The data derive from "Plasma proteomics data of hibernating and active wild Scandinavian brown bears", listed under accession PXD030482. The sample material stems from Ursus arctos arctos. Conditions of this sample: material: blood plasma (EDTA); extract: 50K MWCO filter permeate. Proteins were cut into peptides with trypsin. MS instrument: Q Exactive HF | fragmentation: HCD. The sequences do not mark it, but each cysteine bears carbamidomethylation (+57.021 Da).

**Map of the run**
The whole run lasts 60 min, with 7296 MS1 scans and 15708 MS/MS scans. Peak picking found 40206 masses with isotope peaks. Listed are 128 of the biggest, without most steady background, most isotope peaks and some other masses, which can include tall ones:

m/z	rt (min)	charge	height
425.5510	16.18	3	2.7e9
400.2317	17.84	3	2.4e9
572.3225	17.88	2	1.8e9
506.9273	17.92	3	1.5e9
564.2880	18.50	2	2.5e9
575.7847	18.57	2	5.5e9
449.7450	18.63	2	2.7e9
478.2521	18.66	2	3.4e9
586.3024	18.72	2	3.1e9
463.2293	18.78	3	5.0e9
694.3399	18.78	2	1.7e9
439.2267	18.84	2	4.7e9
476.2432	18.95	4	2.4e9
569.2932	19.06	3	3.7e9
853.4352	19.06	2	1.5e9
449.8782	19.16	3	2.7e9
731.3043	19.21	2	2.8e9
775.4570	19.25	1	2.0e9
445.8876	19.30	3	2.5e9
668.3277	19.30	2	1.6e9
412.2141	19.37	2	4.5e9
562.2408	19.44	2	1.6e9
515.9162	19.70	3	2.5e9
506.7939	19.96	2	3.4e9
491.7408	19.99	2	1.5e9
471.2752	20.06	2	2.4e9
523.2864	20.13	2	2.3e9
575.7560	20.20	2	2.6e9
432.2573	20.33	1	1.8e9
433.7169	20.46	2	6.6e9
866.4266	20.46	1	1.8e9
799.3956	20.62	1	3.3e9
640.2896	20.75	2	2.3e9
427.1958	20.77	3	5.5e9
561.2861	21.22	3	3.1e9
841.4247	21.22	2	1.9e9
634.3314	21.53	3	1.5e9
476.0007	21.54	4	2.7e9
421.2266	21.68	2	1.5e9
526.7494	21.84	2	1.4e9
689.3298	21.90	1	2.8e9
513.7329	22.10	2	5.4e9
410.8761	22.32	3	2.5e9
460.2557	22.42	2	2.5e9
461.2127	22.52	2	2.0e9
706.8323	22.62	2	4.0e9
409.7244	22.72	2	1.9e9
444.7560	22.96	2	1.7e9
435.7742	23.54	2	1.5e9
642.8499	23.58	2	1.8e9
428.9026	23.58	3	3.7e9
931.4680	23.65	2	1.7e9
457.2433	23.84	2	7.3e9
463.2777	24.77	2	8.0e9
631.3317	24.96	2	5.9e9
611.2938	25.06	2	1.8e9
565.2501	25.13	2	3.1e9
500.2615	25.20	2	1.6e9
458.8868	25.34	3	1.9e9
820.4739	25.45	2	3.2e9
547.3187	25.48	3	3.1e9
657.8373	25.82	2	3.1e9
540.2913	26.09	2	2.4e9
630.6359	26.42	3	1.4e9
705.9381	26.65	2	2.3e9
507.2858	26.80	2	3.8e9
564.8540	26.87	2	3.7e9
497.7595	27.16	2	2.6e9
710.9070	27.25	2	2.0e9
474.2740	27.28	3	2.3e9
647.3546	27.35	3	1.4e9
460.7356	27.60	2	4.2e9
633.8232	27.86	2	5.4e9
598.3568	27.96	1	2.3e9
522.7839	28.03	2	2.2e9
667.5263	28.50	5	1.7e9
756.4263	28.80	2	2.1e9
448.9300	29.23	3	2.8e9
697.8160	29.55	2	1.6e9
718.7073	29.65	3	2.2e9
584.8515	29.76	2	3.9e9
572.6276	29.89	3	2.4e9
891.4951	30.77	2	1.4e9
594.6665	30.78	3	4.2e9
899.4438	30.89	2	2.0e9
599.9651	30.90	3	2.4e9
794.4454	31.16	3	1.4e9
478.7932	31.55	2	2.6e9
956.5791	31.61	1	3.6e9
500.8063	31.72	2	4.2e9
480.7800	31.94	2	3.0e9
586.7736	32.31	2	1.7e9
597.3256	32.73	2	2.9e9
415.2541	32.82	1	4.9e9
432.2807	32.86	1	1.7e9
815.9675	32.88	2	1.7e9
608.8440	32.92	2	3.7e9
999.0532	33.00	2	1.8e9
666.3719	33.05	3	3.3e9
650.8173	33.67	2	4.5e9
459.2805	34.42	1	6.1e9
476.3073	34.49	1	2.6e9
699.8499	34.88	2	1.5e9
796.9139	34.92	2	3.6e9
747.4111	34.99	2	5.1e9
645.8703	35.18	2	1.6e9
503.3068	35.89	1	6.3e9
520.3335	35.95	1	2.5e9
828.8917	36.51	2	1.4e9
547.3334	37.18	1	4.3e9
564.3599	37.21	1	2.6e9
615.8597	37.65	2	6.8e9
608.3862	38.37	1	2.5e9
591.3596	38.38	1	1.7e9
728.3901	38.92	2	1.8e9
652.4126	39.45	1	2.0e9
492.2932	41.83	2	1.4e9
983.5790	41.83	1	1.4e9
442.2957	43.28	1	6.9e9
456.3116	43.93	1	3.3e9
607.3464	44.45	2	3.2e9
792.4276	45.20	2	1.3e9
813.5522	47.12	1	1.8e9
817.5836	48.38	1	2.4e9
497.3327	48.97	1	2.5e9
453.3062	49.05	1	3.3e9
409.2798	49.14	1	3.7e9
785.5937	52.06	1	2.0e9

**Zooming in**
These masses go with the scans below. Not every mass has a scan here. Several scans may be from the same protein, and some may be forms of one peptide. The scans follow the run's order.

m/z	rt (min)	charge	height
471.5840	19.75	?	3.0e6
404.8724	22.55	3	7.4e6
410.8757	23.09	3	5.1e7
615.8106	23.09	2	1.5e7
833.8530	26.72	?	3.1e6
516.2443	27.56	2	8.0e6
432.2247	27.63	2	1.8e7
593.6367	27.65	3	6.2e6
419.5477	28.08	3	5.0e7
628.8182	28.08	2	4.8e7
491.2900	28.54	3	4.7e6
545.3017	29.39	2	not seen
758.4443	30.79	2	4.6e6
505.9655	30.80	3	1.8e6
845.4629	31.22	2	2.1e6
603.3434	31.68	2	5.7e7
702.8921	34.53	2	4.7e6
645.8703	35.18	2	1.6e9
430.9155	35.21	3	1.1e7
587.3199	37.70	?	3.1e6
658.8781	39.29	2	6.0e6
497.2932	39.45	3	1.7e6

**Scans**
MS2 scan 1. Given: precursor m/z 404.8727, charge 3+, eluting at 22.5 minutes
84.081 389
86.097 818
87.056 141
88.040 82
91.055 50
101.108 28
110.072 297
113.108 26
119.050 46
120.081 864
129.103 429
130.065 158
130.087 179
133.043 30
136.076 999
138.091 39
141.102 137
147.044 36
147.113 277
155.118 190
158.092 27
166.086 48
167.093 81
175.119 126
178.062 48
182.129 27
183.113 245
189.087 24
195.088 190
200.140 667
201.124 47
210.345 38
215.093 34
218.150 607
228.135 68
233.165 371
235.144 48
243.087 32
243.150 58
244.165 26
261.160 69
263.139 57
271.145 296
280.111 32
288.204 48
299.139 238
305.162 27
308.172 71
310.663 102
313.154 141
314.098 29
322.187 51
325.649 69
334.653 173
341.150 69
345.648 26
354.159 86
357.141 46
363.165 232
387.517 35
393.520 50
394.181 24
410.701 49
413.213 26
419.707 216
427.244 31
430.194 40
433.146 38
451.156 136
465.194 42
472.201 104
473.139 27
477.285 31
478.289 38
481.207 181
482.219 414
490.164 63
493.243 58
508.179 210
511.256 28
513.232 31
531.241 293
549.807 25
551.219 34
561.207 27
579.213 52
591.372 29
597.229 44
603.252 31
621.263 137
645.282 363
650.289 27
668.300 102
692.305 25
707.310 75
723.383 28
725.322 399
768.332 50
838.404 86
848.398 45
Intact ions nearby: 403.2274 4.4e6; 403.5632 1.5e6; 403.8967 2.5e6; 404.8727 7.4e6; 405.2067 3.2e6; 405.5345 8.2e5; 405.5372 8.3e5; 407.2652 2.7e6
Candidate: NLFLGHTD(-18.01)DAK
Probability: 50%
Other possibilities: NLFLGHTDD(-18.01)AK (25%); NLFLGHT(-18.01)DDAK (15%)
The fragments leave the site open.
Peak annotations (first sequence):
m/z 84.08: K-NH3 immonium
m/z 86.10: L/I immonium
m/z 87.06: a1
m/z 88.04: D immonium
m/z 101.11: K immonium
m/z 110.07: H immonium
m/z 120.08: F immonium
m/z 129.10: y1-H2O
m/z 130.09: y1-NH3
m/z 147.11: y1
m/z 167.09: y3(2+)
m/z 195.09: internal GH
m/z 200.14: a2
m/z 201.12: y2-NH3
m/z 218.15: y2
m/z 228.14: b2
m/z 233.17: internal LF-CO
m/z 261.16: internal LF
m/z 308.17: internal LGH
m/z 314.10: internal TD(-18.01)D
m/z 325.65: y6-H2O(2+)
m/z 334.65: y6(2+)
m/z 354.16: y7-H2O(2+)
m/z 363.17: y7(2+)
m/z 410.70: y8-H2O(2+)
m/z 419.71: y8(2+)
m/z 430.19: y4
m/z 451.16: internal HTD(-18.01)D
m/z 493.24: y9(2+)
m/z 513.23: y5-H2O
m/z 531.24: y5
m/z 650.29: y6-H2O
m/z 668.30: y6
m/z 707.31: y7-H2O
m/z 725.32: y7
m/z 838.40: y8

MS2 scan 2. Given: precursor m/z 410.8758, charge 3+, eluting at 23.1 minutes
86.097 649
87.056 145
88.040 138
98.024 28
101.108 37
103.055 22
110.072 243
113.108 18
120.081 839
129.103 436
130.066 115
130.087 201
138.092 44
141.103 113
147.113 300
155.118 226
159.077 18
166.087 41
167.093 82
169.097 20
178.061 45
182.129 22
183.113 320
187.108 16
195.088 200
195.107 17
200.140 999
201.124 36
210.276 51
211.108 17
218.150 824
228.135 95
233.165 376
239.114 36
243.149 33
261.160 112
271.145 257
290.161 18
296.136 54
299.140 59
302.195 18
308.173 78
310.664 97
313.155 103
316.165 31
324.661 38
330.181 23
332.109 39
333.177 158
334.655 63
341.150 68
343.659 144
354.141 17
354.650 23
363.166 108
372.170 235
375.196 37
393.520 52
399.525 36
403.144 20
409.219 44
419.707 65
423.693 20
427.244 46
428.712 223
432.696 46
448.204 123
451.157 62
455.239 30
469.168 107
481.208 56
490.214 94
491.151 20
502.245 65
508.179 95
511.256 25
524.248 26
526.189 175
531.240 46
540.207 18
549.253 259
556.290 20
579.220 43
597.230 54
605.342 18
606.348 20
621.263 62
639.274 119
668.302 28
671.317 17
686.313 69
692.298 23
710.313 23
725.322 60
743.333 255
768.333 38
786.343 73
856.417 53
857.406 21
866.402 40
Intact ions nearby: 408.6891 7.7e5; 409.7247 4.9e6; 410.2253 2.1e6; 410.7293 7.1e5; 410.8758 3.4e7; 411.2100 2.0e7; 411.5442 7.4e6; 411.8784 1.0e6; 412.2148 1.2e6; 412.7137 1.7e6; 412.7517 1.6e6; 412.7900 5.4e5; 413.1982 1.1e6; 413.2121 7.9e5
Candidate: NLFLGHTDDAK
Probability: 99%
Other possibilities: -
Peak annotations:
m/z 86.10: L/I immonium
m/z 87.06: a1
m/z 88.04: D immonium
m/z 101.11: K immonium
m/z 110.07: H immonium
m/z 120.08: F immonium
m/z 129.10: y1-H2O
m/z 130.09: y1-NH3
m/z 147.11: y1
m/z 167.09: y3(2+)
m/z 195.09: internal GH
m/z 200.14: a2
m/z 201.12: y2-NH3
m/z 211.11: b2-NH3
m/z 218.15: y2
m/z 228.14: b2
m/z 233.17: internal LF-CO
m/z 239.11: internal HT
m/z 261.16: internal LF
m/z 296.14: internal GHT
m/z 308.17: internal LGH
m/z 332.11: internal TDD
m/z 333.18: y3
m/z 334.66: y6-H2O(2+)
m/z 343.66: y6(2+)
m/z 354.14: internal HTD
m/z 363.17: y7-H2O(2+)
m/z 372.17: y7(2+)
m/z 403.14: internal TDDA
m/z 409.22: internal LGHT
m/z 419.71: y8-H2O(2+)
m/z 428.71: y8(2+)
m/z 448.20: y4
m/z 455.24: internal FLGH
m/z 469.17: internal HTDD
m/z 502.25: y9(2+)
m/z 531.24: y5-H2O
m/z 549.25: y5
m/z 668.30: y6-H2O
m/z 686.31: y6
m/z 725.32: y7-H2O
m/z 743.33: y7
m/z 856.42: y8

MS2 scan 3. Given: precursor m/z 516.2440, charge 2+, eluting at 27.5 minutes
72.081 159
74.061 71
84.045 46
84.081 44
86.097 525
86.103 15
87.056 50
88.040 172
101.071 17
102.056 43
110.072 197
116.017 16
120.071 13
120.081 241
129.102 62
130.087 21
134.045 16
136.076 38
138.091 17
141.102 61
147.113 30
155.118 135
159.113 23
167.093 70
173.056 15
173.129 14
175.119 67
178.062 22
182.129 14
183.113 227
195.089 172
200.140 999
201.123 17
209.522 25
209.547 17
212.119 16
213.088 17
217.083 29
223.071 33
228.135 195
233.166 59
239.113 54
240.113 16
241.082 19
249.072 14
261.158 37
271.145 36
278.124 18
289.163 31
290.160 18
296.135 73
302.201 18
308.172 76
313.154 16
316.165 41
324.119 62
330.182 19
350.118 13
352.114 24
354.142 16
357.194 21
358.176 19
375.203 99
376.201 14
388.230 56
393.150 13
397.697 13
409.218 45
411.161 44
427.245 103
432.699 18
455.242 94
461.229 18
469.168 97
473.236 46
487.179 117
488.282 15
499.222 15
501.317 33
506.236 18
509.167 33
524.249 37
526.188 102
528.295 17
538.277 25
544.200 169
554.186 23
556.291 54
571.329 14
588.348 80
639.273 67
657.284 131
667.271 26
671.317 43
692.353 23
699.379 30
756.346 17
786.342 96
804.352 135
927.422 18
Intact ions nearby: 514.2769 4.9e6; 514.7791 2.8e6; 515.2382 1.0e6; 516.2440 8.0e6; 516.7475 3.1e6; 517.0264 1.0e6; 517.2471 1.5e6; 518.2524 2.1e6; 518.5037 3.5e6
Against scan 2, the neutral mass is about 199.13 Da lighter. Shared peaks include scan 2's b2. Moved by the same mass: that scan's y3 to 134.05 (y1 here), y4 to 249.07 (y2 here), y5 to 350.12 (y3 here), y6 to 487.18 (y4 here), y7 to 544.20 (y5 here).
Candidate: NLFLGHTDD
Probability: 99%
Other possibilities: -
Peak annotations:
m/z 74.06: T immonium
m/z 86.10: L/I immonium
m/z 87.06: a1
m/z 88.04: D immonium
m/z 110.07: H immonium
m/z 120.08: F immonium
m/z 134.05: y1
m/z 167.09: internal GH-CO
m/z 195.09: internal GH
m/z 200.14: a2
m/z 217.08: internal TD
m/z 228.14: b2
m/z 233.17: internal LF-CO
m/z 239.11: internal HT
m/z 249.07: y2
m/z 261.16: internal LF
m/z 278.12: internal GHT-H2O
m/z 296.14: internal GHT
m/z 308.17: internal LGH
m/z 350.12: y3
m/z 354.14: internal HTD
m/z 357.19: b3-H2O
m/z 358.18: b3-NH3
m/z 375.20: b3
m/z 409.22: internal LGHT
m/z 411.16: internal GHTD
m/z 455.24: internal FLGH
m/z 469.17: y4-H2O
m/z 487.18: y4
m/z 488.28: b4
m/z 526.19: y5-H2O
m/z 544.20: y5
m/z 639.27: y6-H2O
m/z 657.28: y6
m/z 786.34: y7-H2O
m/z 804.35: y7

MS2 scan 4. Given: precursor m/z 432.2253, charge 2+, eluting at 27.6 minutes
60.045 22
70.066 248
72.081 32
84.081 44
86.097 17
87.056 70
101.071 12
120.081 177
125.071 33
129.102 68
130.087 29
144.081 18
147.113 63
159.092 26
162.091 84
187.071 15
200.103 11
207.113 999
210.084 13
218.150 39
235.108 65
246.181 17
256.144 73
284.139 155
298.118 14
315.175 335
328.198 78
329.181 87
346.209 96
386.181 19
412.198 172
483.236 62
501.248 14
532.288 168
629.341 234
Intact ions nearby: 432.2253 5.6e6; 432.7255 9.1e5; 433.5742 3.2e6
Candidate: SFPWQAK
Probability: 99%
Other possibilities: -
Peak annotations:
m/z 60.05: a1
m/z 70.07: P immonium
m/z 84.08: K-NH3 immonium
m/z 101.07: Q immonium
m/z 120.08: F immonium
m/z 129.10: y1-H2O
m/z 130.09: y1-NH3
m/z 147.11: y1
m/z 159.09: W immonium
m/z 200.10: internal QA
m/z 207.11: a2
m/z 218.15: y2
m/z 235.11: b2
m/z 256.14: internal PW-CO
m/z 284.14: internal PW
m/z 315.18: y5(2+)
m/z 328.20: y3-H2O
m/z 329.18: y3-NH3
m/z 346.21: y3
m/z 386.18: internal WQA
m/z 412.20: internal PWQ
m/z 483.24: internal PWQA
m/z 532.29: y4
m/z 629.34: y5

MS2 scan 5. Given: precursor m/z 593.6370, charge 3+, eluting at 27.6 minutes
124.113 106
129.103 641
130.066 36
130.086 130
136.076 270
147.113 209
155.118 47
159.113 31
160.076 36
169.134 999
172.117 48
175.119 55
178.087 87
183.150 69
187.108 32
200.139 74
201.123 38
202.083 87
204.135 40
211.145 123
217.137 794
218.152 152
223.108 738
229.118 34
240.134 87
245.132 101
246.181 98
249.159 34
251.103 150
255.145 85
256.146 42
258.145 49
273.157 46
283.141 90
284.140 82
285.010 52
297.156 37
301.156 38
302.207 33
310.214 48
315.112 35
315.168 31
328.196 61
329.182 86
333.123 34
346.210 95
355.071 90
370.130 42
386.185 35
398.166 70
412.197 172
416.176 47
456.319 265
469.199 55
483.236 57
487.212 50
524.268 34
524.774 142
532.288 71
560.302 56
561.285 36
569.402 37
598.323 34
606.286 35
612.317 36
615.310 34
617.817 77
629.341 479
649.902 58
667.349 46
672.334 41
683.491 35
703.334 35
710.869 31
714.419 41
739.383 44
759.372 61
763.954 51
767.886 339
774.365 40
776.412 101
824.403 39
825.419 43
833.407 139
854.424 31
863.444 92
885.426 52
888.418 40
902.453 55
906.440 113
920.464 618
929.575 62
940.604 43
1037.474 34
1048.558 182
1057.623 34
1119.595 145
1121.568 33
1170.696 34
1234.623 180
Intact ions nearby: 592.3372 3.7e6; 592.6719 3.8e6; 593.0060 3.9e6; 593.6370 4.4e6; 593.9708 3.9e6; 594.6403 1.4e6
Compared with scan 4, this peptide measures about 915.45 Da heavier. The two peak together, so the shorter may have broken off the longer in the ion source. The peaks in common include that scan's y1, y2, y3, y4 and y5.
Candidate: IMGGSVDAKGSFPWQAK
Probability: 99%
Other possibilities: -
Peak annotations:
m/z 129.10: y1-H2O
m/z 130.09: y1-NH3
m/z 147.11: y1
m/z 159.11: internal SV-CO
m/z 187.11: internal SV
m/z 200.14: y2-H2O
m/z 201.12: y2-NH3
m/z 202.08: internal GGS
m/z 217.14: a2
m/z 218.15: y2
m/z 245.13: b2
m/z 255.15: internal KGS-H2O
m/z 273.16: internal KGS
m/z 284.14: b3-H2O
m/z 315.17: internal DAK
m/z 328.20: y3-H2O
m/z 329.18: y3-NH3
m/z 333.12: internal MGGS
m/z 346.21: y3
m/z 386.19: internal WQA
m/z 412.20: internal PWQ
m/z 483.24: internal PWQA
m/z 532.29: y4
m/z 560.30: y10(2+)
m/z 612.32: y5-NH3
m/z 617.82: y11(2+)
m/z 629.34: y5
m/z 667.35: y12(2+)
m/z 710.87: y13(2+)
m/z 739.38: y14(2+)
m/z 767.89: y15(2+)
m/z 776.41: y6
m/z 824.40: y16-H2O(2+)
m/z 833.41: y16(2+)
m/z 863.44: y7
m/z 902.45: y8-H2O
m/z 920.46: y8
m/z 1048.56: y9
m/z 1119.60: y10
m/z 1234.62: y11

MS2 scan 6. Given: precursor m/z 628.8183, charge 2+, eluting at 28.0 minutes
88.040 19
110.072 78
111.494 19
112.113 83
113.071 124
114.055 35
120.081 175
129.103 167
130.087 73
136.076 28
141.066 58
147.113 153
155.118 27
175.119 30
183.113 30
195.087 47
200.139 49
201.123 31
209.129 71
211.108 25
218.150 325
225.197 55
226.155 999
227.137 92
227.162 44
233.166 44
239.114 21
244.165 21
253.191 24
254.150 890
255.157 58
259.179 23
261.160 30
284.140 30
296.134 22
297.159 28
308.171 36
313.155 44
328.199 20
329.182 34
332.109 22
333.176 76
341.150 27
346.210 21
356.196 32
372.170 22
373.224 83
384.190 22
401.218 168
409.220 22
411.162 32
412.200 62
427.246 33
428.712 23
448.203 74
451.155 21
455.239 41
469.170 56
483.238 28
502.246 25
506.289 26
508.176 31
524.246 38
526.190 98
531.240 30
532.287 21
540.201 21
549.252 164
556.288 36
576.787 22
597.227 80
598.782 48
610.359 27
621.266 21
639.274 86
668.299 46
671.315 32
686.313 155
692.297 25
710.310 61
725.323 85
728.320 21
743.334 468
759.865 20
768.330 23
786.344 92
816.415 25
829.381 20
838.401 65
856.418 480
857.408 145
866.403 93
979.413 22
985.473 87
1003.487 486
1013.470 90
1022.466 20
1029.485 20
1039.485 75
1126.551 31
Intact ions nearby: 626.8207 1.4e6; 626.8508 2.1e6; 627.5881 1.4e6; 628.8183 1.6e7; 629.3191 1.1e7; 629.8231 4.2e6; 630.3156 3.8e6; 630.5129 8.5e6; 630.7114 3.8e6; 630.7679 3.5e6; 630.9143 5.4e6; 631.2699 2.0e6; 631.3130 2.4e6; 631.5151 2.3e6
Compared with scan 2, this peptide measures about 26.02 Da heavier. Recurring here: scan 2's y4, y5, y6, y7, y7(2+), y8, y8(2+) and y9(2+). Shifted by that mass: that scan's b2 to 254.15.
Candidate: (+26.02)-NLFLGHTDDAK
Probability: 90%
Other possibilities: -
Peak annotations:
m/z 88.04: D immonium
m/z 110.07: H immonium
m/z 113.07: a1
m/z 120.08: F immonium
m/z 129.10: y1-H2O
m/z 130.09: y1-NH3
m/z 141.07: b1
m/z 147.11: y1
m/z 195.09: internal GH
m/z 200.14: y2-H2O
m/z 201.12: y2-NH3
m/z 218.15: y2
m/z 226.16: a2
m/z 233.17: internal LF-CO
m/z 239.11: internal HT
m/z 254.15: b2
m/z 261.16: internal LF
m/z 296.13: internal GHT
m/z 308.17: internal LGH
m/z 332.11: internal TDD
m/z 333.18: y3
m/z 372.17: y7(2+)
m/z 373.22: a3
m/z 384.19: b3-NH3
m/z 401.22: b3
m/z 409.22: internal LGHT
m/z 411.16: internal GHTD
m/z 428.71: y8(2+)
m/z 448.20: y4
m/z 455.24: internal FLGH
m/z 469.17: internal HTDD
m/z 502.25: y9(2+)
m/z 531.24: y5-H2O
m/z 549.25: y5
m/z 668.30: y6-H2O
m/z 686.31: y6
m/z 725.32: y7-H2O
m/z 743.33: y7
m/z 838.40: y8-H2O
m/z 856.42: y8
m/z 985.47: y9-H2O
m/z 1003.49: y9
m/z 1022.47: b9-NH3
m/z 1039.49: b9

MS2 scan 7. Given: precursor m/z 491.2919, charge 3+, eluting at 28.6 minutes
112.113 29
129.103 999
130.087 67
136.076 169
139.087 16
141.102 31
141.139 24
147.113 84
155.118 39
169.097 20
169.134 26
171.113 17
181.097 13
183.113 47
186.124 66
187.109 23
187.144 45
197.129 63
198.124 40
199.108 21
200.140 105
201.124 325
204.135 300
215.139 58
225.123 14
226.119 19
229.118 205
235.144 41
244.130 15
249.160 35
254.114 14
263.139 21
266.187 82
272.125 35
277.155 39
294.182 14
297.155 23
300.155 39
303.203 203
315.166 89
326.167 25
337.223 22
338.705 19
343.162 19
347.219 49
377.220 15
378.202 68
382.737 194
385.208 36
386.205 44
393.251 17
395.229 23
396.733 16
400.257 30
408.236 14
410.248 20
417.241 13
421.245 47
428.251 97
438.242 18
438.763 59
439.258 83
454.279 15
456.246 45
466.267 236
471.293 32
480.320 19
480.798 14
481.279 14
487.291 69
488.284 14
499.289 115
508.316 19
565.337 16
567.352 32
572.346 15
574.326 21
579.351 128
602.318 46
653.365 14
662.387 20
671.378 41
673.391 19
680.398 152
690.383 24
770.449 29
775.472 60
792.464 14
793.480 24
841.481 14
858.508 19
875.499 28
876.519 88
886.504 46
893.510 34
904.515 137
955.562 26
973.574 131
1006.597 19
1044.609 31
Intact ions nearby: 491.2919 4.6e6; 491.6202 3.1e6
Candidate: AKDIAPT(-18.01)LTLYVGK
Probability: 90%
Other possibilities: -
Peak annotations:
m/z 129.10: y1-H2O
m/z 130.09: y1-NH3
m/z 136.08: Y immonium
m/z 147.11: y1
m/z 183.11: b2-NH3
m/z 186.12: y2-H2O
m/z 187.11: y2-NH3
m/z 200.14: b2
m/z 204.14: y2
m/z 225.12: y4-NH3(2+)
m/z 294.18: internal PT(-18.01)L
m/z 297.16: b3-H2O
m/z 300.16: internal DIA
m/z 303.20: y3
m/z 315.17: b3
m/z 378.20: internal TLY
m/z 395.23: internal PT(-18.01)LT
m/z 396.73: b8(2+)
m/z 400.26: a4
m/z 428.25: b4
m/z 438.76: y8(2+)
m/z 466.27: y4
m/z 471.29: a5
m/z 481.28: b5-H2O
m/z 487.29: y9(2+)
m/z 499.29: b5
m/z 508.32: internal PT(-18.01)LTL
m/z 579.35: y5
m/z 662.39: y6-H2O
m/z 671.38: internal PT(-18.01)LTLY
m/z 680.40: y6
m/z 775.47: y7-H2O
m/z 792.46: b8
m/z 793.48: y7
m/z 858.51: y8-H2O
m/z 875.50: b9-H2O
m/z 876.52: y8
m/z 893.51: b9
m/z 955.56: y9-H2O
m/z 973.57: y9
m/z 1006.60: b10
m/z 1044.61: y10

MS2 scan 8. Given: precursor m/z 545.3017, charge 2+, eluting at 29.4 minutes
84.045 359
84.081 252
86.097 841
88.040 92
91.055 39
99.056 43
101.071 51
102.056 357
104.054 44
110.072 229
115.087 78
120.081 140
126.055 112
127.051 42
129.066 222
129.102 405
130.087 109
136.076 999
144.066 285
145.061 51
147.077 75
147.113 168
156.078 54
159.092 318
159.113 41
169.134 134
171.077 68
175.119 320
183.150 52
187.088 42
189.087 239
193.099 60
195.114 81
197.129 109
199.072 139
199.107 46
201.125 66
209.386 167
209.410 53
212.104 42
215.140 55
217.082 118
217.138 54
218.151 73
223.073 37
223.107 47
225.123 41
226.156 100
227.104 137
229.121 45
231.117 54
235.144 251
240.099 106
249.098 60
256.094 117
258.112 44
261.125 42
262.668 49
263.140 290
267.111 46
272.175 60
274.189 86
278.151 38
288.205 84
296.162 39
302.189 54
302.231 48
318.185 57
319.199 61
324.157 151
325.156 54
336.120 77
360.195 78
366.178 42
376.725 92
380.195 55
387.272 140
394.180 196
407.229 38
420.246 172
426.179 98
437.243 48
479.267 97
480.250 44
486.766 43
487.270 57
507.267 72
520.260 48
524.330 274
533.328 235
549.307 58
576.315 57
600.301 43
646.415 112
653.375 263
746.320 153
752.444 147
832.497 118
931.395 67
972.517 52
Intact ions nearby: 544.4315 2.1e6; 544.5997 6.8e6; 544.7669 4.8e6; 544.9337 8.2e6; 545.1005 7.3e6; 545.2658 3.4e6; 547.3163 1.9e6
Candidate: EQWLLTTAK
Probability: 98%
Other possibilities: -
Peak annotations:
m/z 84.05: E-H2O immonium
m/z 84.08: K-NH3 immonium
m/z 86.10: L/I immonium
m/z 101.07: Q immonium
m/z 102.06: a1
m/z 129.10: y1-H2O
m/z 130.09: y1-NH3
m/z 147.11: y1
m/z 159.09: W immonium
m/z 201.13: y2-NH3
m/z 218.15: y2
m/z 240.10: b2-H2O
m/z 258.11: b2
m/z 319.20: y3
m/z 420.25: y4
m/z 426.18: b3-H2O
m/z 533.33: y5
m/z 646.42: y6
m/z 832.50: y7

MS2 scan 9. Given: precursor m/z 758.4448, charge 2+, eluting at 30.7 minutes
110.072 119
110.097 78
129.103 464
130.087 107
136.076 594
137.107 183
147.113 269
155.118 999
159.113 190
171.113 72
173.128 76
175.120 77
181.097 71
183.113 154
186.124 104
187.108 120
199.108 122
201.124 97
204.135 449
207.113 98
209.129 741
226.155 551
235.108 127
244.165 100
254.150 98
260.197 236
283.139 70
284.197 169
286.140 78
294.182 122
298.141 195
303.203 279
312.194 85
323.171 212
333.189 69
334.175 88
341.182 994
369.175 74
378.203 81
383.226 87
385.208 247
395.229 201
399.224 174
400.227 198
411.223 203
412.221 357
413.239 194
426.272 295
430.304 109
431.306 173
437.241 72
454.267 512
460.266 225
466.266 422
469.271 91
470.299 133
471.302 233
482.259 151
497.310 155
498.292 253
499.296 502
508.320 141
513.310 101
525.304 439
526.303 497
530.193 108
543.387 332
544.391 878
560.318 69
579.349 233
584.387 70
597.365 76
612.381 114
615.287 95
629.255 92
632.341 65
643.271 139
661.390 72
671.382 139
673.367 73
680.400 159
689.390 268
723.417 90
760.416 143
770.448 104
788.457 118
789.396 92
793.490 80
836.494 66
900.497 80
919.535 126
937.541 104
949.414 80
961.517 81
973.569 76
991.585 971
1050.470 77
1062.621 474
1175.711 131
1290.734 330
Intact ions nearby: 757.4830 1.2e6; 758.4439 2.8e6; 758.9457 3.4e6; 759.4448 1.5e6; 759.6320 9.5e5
Relative to scan 7, the neutral mass is about 44.02 Da heavier. Recurring here: that scan's y1, y2, y3, y4, y5, y6 and y7. Shifted by that mass: scan 7's b8 to 836.49, b9 to 937.54.
Candidate: (+26.02)-AKDIAPTLTLYVGK
Probability: 85%
Other possibilities: -
Peak annotations:
m/z 129.10: y1-H2O
m/z 130.09: y1-NH3
m/z 136.08: Y immonium
m/z 147.11: y1
m/z 171.11: internal PT-CO
m/z 181.10: internal PT-H2O
m/z 186.12: y2-H2O
m/z 187.11: y2-NH3
m/z 199.11: internal PT
m/z 204.14: y2
m/z 209.13: b2-NH3
m/z 226.16: b2
m/z 294.18: internal PTL-H2O
m/z 303.20: y3
m/z 312.19: internal PTL
m/z 323.17: b3-H2O
m/z 341.18: b3
m/z 378.20: internal TLY
m/z 413.24: internal PTLT
m/z 426.27: a4
m/z 437.24: b4-NH3
m/z 454.27: b4
m/z 460.27: b9-H2O(2+)
m/z 466.27: y4
m/z 469.27: b9(2+)
m/z 497.31: a5
m/z 525.30: b5
m/z 579.35: y5
m/z 680.40: y6
m/z 689.39: internal PTLTLY
m/z 793.49: y7
m/z 836.49: b8
m/z 919.54: b9-H2O
m/z 937.54: b9
m/z 973.57: y9-H2O
m/z 991.59: y9
m/z 1062.62: y10
m/z 1175.71: y11
m/z 1290.73: y12

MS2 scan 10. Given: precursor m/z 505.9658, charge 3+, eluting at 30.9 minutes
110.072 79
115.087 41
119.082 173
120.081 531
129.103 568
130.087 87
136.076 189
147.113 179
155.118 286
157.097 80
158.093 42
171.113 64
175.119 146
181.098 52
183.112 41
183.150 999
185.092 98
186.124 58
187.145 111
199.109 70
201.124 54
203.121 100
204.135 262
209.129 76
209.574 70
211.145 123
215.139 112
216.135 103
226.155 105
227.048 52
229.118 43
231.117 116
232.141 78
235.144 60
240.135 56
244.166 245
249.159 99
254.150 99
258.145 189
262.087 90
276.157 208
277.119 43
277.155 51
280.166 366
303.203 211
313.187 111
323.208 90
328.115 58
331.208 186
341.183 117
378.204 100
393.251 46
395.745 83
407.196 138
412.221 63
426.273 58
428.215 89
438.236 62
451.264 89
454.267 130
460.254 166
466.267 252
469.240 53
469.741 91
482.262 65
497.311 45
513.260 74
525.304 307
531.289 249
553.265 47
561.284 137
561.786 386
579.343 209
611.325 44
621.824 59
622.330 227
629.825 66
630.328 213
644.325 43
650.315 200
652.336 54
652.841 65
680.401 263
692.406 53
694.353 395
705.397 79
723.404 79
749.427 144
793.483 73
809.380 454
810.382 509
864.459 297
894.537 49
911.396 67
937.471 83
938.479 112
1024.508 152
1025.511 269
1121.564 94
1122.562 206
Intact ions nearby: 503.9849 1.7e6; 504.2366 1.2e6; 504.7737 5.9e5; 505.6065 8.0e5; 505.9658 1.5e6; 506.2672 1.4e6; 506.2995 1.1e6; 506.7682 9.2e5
The same neutral mass as scan 9, at another charge and at about the same time. Shared peaks include that scan's b4, b5, y1, y2, y3, y4, y6 and y7.
Candidate: (+26.02)-AKDIAPTLTLYVGK
Probability: 85%
Other possibilities: -
Peak annotations:
m/z 129.10: y1-H2O
m/z 130.09: y1-NH3
m/z 136.08: Y immonium
m/z 147.11: y1
m/z 186.12: y2-H2O
m/z 204.14: y2
m/z 209.13: b2-NH3
m/z 226.16: b2
m/z 254.15: b5-H2O(2+)
m/z 303.20: y3
m/z 313.19: a3
m/z 341.18: b3
m/z 426.27: a4
m/z 454.27: b4
m/z 466.27: y4
m/z 497.31: a5
m/z 525.30: b5
m/z 680.40: y6
m/z 705.40: b7-H2O
m/z 723.40: b7
m/z 793.48: y7
m/z 894.54: y8

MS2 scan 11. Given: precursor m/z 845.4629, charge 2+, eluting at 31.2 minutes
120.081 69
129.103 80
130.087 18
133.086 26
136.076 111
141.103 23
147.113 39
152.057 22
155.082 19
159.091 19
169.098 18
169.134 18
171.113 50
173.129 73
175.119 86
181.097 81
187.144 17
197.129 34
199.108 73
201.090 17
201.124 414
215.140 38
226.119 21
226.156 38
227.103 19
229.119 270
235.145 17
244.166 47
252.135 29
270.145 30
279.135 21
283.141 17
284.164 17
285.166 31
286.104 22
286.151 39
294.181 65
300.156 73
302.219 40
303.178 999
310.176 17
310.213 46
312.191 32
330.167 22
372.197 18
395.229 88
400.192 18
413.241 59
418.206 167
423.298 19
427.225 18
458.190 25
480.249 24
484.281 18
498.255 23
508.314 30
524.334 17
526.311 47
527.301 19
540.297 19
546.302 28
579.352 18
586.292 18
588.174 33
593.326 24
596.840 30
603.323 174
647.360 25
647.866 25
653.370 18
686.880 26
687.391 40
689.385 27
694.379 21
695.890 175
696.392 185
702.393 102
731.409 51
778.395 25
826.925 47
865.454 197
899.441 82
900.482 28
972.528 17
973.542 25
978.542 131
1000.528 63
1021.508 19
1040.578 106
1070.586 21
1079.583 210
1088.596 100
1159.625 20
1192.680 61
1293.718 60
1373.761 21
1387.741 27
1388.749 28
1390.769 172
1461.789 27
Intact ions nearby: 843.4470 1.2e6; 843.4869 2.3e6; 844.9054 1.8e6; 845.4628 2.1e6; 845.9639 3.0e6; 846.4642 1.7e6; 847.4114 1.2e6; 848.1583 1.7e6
Candidate: DIAPTLTLYVGKN(+0.98)QR
Probability: 99%
Other possibilities: -
Peak annotations:
m/z 136.08: Y immonium
m/z 141.10: internal AP-CO
m/z 169.10: internal AP
m/z 171.11: internal PT-CO
m/z 175.12: y1
m/z 181.10: internal PT-H2O
m/z 187.14: internal TL-CO
m/z 197.13: internal TL-H2O
m/z 199.11: internal PT
m/z 201.12: a2
m/z 215.14: internal TL
m/z 229.12: b2
m/z 252.14: internal APT-H2O
m/z 270.15: internal APT
m/z 285.17: y2-H2O
m/z 286.15: y2-NH3
m/z 294.18: internal PTL-H2O
m/z 300.16: b3
m/z 303.18: y2
m/z 312.19: internal PTL
m/z 400.19: y3-H2O
m/z 413.24: internal PTLT
m/z 418.21: y3
m/z 480.25: b5-H2O
m/z 498.26: b5
m/z 540.30: y9(2+)
m/z 546.30: y4
m/z 586.29: y5-NH3
m/z 593.33: b6-H2O
m/z 596.84: y10(2+)
m/z 603.32: y5
m/z 647.36: y11(2+)
m/z 647.87: y11(2+) 13C
m/z 686.88: y12-H2O(2+)
m/z 689.39: internal PTLTLY
m/z 694.38: b13(2+)
m/z 695.89: y12(2+)
m/z 696.39: y12(2+) 13C
m/z 702.39: y6
m/z 731.41: y13(2+)
m/z 865.45: y7
m/z 978.54: y8
m/z 1079.58: y9
m/z 1192.68: y10
m/z 1293.72: y11
m/z 1373.76: y12-NH3
m/z 1387.74: b13
m/z 1388.75: b13 13C
m/z 1390.77: y12

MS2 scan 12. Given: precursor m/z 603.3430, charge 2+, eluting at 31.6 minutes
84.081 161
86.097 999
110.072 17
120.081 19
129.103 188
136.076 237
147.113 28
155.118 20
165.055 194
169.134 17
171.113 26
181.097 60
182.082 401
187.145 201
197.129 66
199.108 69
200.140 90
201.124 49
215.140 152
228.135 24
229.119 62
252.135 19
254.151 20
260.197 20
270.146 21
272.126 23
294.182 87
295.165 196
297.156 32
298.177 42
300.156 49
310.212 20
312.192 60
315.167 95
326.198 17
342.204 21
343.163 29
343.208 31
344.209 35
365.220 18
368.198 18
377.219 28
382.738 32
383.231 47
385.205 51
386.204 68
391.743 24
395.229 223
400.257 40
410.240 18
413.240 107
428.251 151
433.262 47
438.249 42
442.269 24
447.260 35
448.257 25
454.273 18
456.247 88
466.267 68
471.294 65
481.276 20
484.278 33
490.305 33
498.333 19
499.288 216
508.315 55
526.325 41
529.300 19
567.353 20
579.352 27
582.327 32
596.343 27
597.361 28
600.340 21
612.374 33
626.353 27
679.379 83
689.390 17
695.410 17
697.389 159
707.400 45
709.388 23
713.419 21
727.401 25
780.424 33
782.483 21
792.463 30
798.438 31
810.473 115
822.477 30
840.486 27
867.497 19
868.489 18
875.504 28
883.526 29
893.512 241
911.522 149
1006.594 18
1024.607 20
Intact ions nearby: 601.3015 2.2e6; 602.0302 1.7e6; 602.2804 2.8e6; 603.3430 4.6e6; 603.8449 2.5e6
Compared with scan 7, the neutral mass is about 266.18 Da lighter. Shared peaks include that scan's b2, b3, b4 and b5. Shifted by that mass: that scan's y9 to 707.40 (y6 here).
Candidate: AKDIAPTLTLY
Probability: 99%
Other possibilities: -
Peak annotations:
m/z 84.08: K-NH3 immonium
m/z 86.10: L/I immonium
m/z 136.08: Y immonium
m/z 171.11: internal PT-CO
m/z 181.10: internal PT-H2O
m/z 182.08: y1
m/z 187.15: internal TL-CO
m/z 197.13: internal TL-H2O
m/z 199.11: internal PT
m/z 200.14: b2
m/z 201.12: internal DI-CO
m/z 215.14: internal TL
m/z 229.12: internal DI
m/z 252.14: internal APT-H2O
m/z 270.15: internal APT
m/z 294.18: internal PTL-H2O
m/z 295.17: y2
m/z 297.16: b3-H2O
m/z 300.16: internal DIA
m/z 312.19: internal PTL
m/z 315.17: b3
m/z 383.23: internal IAPT
m/z 400.26: a4
m/z 410.24: b4-H2O
m/z 413.24: internal PTLT
m/z 428.25: b4
m/z 447.26: b9-H2O(2+)
m/z 471.29: a5
m/z 481.28: b5-H2O
m/z 499.29: b5
m/z 526.33: internal PTLTL
m/z 596.34: b6
m/z 679.38: b7-H2O
m/z 689.39: y6-H2O
m/z 697.39: b7
m/z 707.40: y6
m/z 782.48: a8
m/z 792.46: b8-H2O
m/z 810.47: b8
m/z 883.53: a9
m/z 893.51: b9-H2O
m/z 911.52: b9
m/z 1006.59: b10-H2O
m/z 1024.61: b10

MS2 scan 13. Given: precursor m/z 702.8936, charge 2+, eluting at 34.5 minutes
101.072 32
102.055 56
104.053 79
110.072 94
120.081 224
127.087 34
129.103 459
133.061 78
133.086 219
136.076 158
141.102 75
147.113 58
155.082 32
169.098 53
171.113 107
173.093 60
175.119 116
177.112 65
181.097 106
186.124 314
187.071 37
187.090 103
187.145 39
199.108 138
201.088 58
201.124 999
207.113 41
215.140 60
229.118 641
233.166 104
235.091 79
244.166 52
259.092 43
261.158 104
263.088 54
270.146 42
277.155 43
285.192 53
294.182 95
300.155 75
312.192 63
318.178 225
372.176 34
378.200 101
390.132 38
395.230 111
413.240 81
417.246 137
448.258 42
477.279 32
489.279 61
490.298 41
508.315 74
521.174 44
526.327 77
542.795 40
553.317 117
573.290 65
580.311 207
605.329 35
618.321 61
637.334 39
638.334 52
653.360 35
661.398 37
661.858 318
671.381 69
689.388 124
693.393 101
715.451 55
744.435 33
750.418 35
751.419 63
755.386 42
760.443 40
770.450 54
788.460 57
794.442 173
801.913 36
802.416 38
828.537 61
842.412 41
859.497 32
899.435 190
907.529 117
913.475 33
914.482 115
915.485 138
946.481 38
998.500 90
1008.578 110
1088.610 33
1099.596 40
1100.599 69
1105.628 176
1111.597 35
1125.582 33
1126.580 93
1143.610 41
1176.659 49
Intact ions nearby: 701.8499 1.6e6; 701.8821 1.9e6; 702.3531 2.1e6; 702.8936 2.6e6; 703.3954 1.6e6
Against scan 11, this peptide measures about 285.14 Da lighter. The peaks in common include that scan's b2 and b3. Moved by the same mass: scan 11's y4 to 261.16 (y2 here), y5 to 318.18 (y3 here), y6 to 417.25 (y4 here), y7 to 580.31 (y5 here), y8 to 693.39 (y6 here).
Candidate: DIAPTLTLYVGKN
Probability: 99%
Other possibilities: -
Peak annotations:
m/z 133.06: y1
m/z 136.08: Y immonium
m/z 201.12: a2
m/z 229.12: b2
m/z 261.16: y2
m/z 270.15: internal APT
m/z 285.19: internal VGK
m/z 294.18: internal PTL-H2O
m/z 300.16: b3
m/z 312.19: internal PTL
m/z 318.18: y3
m/z 378.20: internal TLY
m/z 413.24: internal PTLT
m/z 417.25: y4
m/z 448.26: internal YVGK
m/z 526.33: internal PTLTL
m/z 553.32: y10(2+)
m/z 580.31: y5
m/z 689.39: internal PTLTLY
m/z 693.39: y6
m/z 794.44: y7
m/z 907.53: y8
m/z 1008.58: y9
m/z 1088.61: y10-NH3
m/z 1105.63: y10
m/z 1176.66: y11

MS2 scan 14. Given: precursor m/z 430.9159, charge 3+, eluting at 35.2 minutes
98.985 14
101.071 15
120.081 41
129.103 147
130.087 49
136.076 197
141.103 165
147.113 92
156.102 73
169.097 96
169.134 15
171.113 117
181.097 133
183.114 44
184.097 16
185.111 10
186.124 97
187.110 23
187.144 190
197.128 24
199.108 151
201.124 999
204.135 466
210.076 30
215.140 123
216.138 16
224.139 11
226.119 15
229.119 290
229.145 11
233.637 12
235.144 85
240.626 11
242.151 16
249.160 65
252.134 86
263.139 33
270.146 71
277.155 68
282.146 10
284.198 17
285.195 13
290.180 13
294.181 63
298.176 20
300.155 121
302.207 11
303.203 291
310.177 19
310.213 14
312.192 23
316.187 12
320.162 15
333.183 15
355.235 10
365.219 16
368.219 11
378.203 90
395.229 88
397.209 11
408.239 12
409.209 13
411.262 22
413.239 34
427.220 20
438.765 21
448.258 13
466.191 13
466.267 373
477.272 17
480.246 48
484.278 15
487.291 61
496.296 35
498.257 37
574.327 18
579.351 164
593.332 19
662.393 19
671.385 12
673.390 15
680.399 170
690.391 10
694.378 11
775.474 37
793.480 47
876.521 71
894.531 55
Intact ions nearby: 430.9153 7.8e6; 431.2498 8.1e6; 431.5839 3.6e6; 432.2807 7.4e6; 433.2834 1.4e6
Compared with scan 13, this peptide measures about 114.05 Da lighter. Shared peaks include that scan's b2 and b3. Shifted by that mass: that scan's y2 to 147.11 (y1 here), y3 to 204.14 (y2 here), y4 to 303.20 (y3 here), y5 to 466.27 (y4 here), y6 to 579.35 (y5 here).
Candidate: DIAPTLTLYVGK
Probability: 99%
Other possibilities: -
Peak annotations:
m/z 129.10: y1-H2O
m/z 130.09: y1-NH3
m/z 136.08: Y immonium
m/z 141.10: internal AP-CO
m/z 147.11: y1
m/z 169.10: internal AP
m/z 171.11: internal PT-CO
m/z 181.10: internal PT-H2O
m/z 186.12: y2-H2O
m/z 187.11: y2-NH3
m/z 187.14: internal TL-CO
m/z 197.13: internal TL-H2O
m/z 199.11: internal PT
m/z 201.12: a2
m/z 204.14: y2
m/z 215.14: internal TL
m/z 229.12: b2
m/z 233.64: y4(2+)
m/z 235.14: internal YV-CO
m/z 249.16: internal LY-CO
m/z 252.13: internal APT-H2O
m/z 263.14: internal YV
m/z 270.15: internal APT
m/z 277.16: internal LY
m/z 282.15: b3-H2O
m/z 285.20: y3-H2O
m/z 290.18: y5(2+)
m/z 294.18: internal PTL-H2O
m/z 298.18: internal TLT-H2O
m/z 300.16: b3
m/z 303.20: y3
m/z 312.19: internal PTL
m/z 316.19: internal TLT
m/z 320.16: internal YVG
m/z 378.20: internal TLY
m/z 397.21: b4
m/z 413.24: internal PTLT
m/z 438.77: y8-H2O(2+)
m/z 448.26: y4-H2O
m/z 466.27: y4
m/z 477.27: internal TLYV
m/z 480.25: b5-H2O
m/z 487.29: y9-H2O(2+)
m/z 496.30: y9(2+)
m/z 498.26: b5
m/z 579.35: y5
m/z 593.33: b6-H2O
m/z 662.39: y6-H2O
m/z 680.40: y6
m/z 694.38: b7-H2O
m/z 775.47: y7-H2O
m/z 793.48: y7
m/z 876.52: y8-H2O
m/z 894.53: y8

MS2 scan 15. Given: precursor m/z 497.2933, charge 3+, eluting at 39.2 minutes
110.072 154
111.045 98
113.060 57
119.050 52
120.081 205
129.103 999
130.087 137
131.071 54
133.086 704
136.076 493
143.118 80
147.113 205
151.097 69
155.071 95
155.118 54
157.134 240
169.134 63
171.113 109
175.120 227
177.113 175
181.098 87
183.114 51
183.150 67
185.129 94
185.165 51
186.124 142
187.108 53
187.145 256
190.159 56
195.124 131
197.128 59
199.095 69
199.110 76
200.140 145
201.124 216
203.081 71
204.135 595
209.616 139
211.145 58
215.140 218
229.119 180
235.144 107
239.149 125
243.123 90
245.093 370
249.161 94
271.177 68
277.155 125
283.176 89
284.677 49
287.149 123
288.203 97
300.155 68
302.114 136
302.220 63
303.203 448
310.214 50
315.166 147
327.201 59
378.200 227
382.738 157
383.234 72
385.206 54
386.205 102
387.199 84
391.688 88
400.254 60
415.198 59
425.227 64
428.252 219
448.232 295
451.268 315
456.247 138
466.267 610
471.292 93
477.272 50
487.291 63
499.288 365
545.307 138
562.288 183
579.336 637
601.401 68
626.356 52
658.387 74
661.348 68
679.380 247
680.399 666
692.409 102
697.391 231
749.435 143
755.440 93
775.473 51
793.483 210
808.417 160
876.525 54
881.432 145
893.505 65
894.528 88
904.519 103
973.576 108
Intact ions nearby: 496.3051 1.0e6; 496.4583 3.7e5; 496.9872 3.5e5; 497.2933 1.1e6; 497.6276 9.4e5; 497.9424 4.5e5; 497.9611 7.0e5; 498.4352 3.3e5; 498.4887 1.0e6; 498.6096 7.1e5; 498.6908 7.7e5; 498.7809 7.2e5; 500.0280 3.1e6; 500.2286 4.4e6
Compared with scan 7, the neutral mass is about 18.00 Da heavier. Recurring here: that scan's b4, b5, y1, y2, y3, y4, y6 and y7. Moved by the same mass: that scan's y8 to 894.53.
Candidate: AKDIAPTLTLYVGK
Probability: 99%
Other possibilities: -
Peak annotations:
m/z 129.10: y1-H2O
m/z 130.09: y1-NH3
m/z 136.08: Y immonium
m/z 147.11: y1
m/z 183.11: b2-NH3
m/z 186.12: y2-H2O
m/z 187.11: y2-NH3
m/z 200.14: b2
m/z 204.14: y2
m/z 300.16: internal DIA
m/z 303.20: y3
m/z 315.17: b3
m/z 378.20: internal TLY
m/z 400.25: a4
m/z 428.25: b4
m/z 466.27: y4
m/z 471.29: a5
m/z 477.27: internal TLYV
m/z 487.29: y9-H2O(2+)
m/z 499.29: b5
m/z 679.38: b7-H2O
m/z 680.40: y6
m/z 697.39: b7
m/z 775.47: y7-H2O
m/z 793.48: y7
m/z 876.53: y8-H2O
m/z 893.51: b9-H2O
m/z 894.53: y8
m/z 973.58: y9-H2O

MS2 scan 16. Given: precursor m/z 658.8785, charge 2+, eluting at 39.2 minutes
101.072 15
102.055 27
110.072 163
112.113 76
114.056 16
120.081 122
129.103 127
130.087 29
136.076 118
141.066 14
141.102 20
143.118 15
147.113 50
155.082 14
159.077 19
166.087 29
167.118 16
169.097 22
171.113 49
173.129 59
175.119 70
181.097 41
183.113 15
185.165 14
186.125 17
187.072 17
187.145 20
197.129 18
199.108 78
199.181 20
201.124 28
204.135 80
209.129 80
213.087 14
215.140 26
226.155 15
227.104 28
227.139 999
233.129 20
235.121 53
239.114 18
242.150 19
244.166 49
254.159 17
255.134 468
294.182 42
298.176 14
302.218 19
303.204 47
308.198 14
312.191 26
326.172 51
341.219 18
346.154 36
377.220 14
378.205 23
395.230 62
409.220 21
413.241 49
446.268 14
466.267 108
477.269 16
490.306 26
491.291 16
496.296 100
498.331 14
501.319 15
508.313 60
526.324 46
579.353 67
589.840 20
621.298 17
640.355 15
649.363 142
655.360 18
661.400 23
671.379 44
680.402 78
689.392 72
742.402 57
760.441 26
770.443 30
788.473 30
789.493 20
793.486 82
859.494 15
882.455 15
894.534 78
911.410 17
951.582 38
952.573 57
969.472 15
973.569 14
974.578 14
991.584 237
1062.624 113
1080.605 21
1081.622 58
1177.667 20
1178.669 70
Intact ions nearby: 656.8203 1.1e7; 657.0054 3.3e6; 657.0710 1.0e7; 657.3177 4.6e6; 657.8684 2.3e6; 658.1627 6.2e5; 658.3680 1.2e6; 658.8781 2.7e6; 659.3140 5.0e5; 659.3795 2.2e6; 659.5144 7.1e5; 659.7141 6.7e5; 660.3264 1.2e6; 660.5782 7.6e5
Against scan 14, this peptide measures about 26.02 Da heavier. Recurring here: that scan's y2, y3, y4, y5, y6, y7, y8 and y9(2+). Moved by the same mass: scan 14's b2 to 255.13, b3 to 326.17.
Candidate: (+26.02)-DIAPTLTLYVGK
Probability: 85%
Other possibilities: -
Peak annotations:
m/z 114.06: a1
m/z 129.10: y1-H2O
m/z 130.09: y1-NH3
m/z 136.08: Y immonium
m/z 141.10: internal AP-CO
m/z 147.11: y1
m/z 169.10: internal AP
m/z 171.11: internal PT-CO
m/z 181.10: internal PT-H2O
m/z 186.13: y2-H2O
m/z 187.15: internal TL-CO
m/z 197.13: internal TL-H2O
m/z 199.11: internal PT
m/z 204.14: y2
m/z 215.14: internal TL
m/z 227.14: a2
m/z 255.13: b2
m/z 294.18: internal PTL-H2O
m/z 298.18: a3
m/z 303.20: y3
m/z 312.19: internal PTL
m/z 326.17: b3
m/z 378.21: internal TLY
m/z 413.24: internal PTLT
m/z 466.27: y4
m/z 477.27: internal TLYV
m/z 491.29: internal LTLY
m/z 496.30: y9(2+)
m/z 526.32: internal PTLTL
m/z 579.35: y5
m/z 680.40: y6
m/z 689.39: internal PTLTLY
m/z 793.49: y7
m/z 894.53: y8
m/z 973.57: y9-H2O
m/z 974.58: y9-H2O 13C
m/z 991.58: y9
m/z 1062.62: y10

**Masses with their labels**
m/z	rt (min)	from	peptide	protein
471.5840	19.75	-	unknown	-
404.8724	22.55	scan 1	NLFLGHTD(-18.01)DAK (site uncertain)	Haptoglobin (A0A452S2W8)
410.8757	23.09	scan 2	NLFLGHTDDAK	Haptoglobin (A0A452S2W8)
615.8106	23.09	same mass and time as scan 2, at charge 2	NLFLGHTDDAK	Haptoglobin (A0A452S2W8)
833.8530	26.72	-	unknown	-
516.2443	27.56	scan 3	NLFLGHTDD	Haptoglobin (A0A452S2W8)
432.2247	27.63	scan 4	SFPWQAK	Haptoglobin (A0A452S2W8)
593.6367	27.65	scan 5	IMGGSVDAKGSFPWQAK	Haptoglobin (A0A452S2W8)
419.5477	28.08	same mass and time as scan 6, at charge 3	(+26.02)-NLFLGHTDDAK	Haptoglobin (A0A452S2W8)
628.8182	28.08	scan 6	(+26.02)-NLFLGHTDDAK	Haptoglobin (A0A452S2W8)
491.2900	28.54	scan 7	AKDIAPT(-18.01)LTLYVGK	Haptoglobin (A0A452S2W8)
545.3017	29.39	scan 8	EQWLLTTAK	Haptoglobin (A0A452S2W8)
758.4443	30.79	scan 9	(+26.02)-AKDIAPTLTLYVGK	Haptoglobin (A0A452S2W8)
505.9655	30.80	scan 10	(+26.02)-AKDIAPTLTLYVGK	Haptoglobin (A0A452S2W8)
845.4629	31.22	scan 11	DIAPTLTLYVGKN(+0.98)QR	Haptoglobin (A0A452S2W8)
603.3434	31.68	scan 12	AKDIAPTLTLY	Haptoglobin (A0A452S2W8)
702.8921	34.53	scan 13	DIAPTLTLYVGKN	Haptoglobin (A0A452S2W8)
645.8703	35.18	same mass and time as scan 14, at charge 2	DIAPTLTLYVGK	Haptoglobin (A0A452S2W8)
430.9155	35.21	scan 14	DIAPTLTLYVGK	Haptoglobin (A0A452S2W8)
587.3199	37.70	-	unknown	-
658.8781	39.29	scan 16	(+26.02)-DIAPTLTLYVGK	Haptoglobin (A0A452S2W8)
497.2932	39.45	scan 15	AKDIAPTLTLYVGK	Haptoglobin (A0A452S2W8)

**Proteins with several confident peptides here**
- Scans 1, 2, 3, 4, 5, 6, 7, 8, 9, 10, 11, 12, 13, 14, 15 and 16: 10 peptides of Haptoglobin (A0A452S2W8, Ursus americanus). These scans cover residues 102-118 and 134-170 of its 346 residues.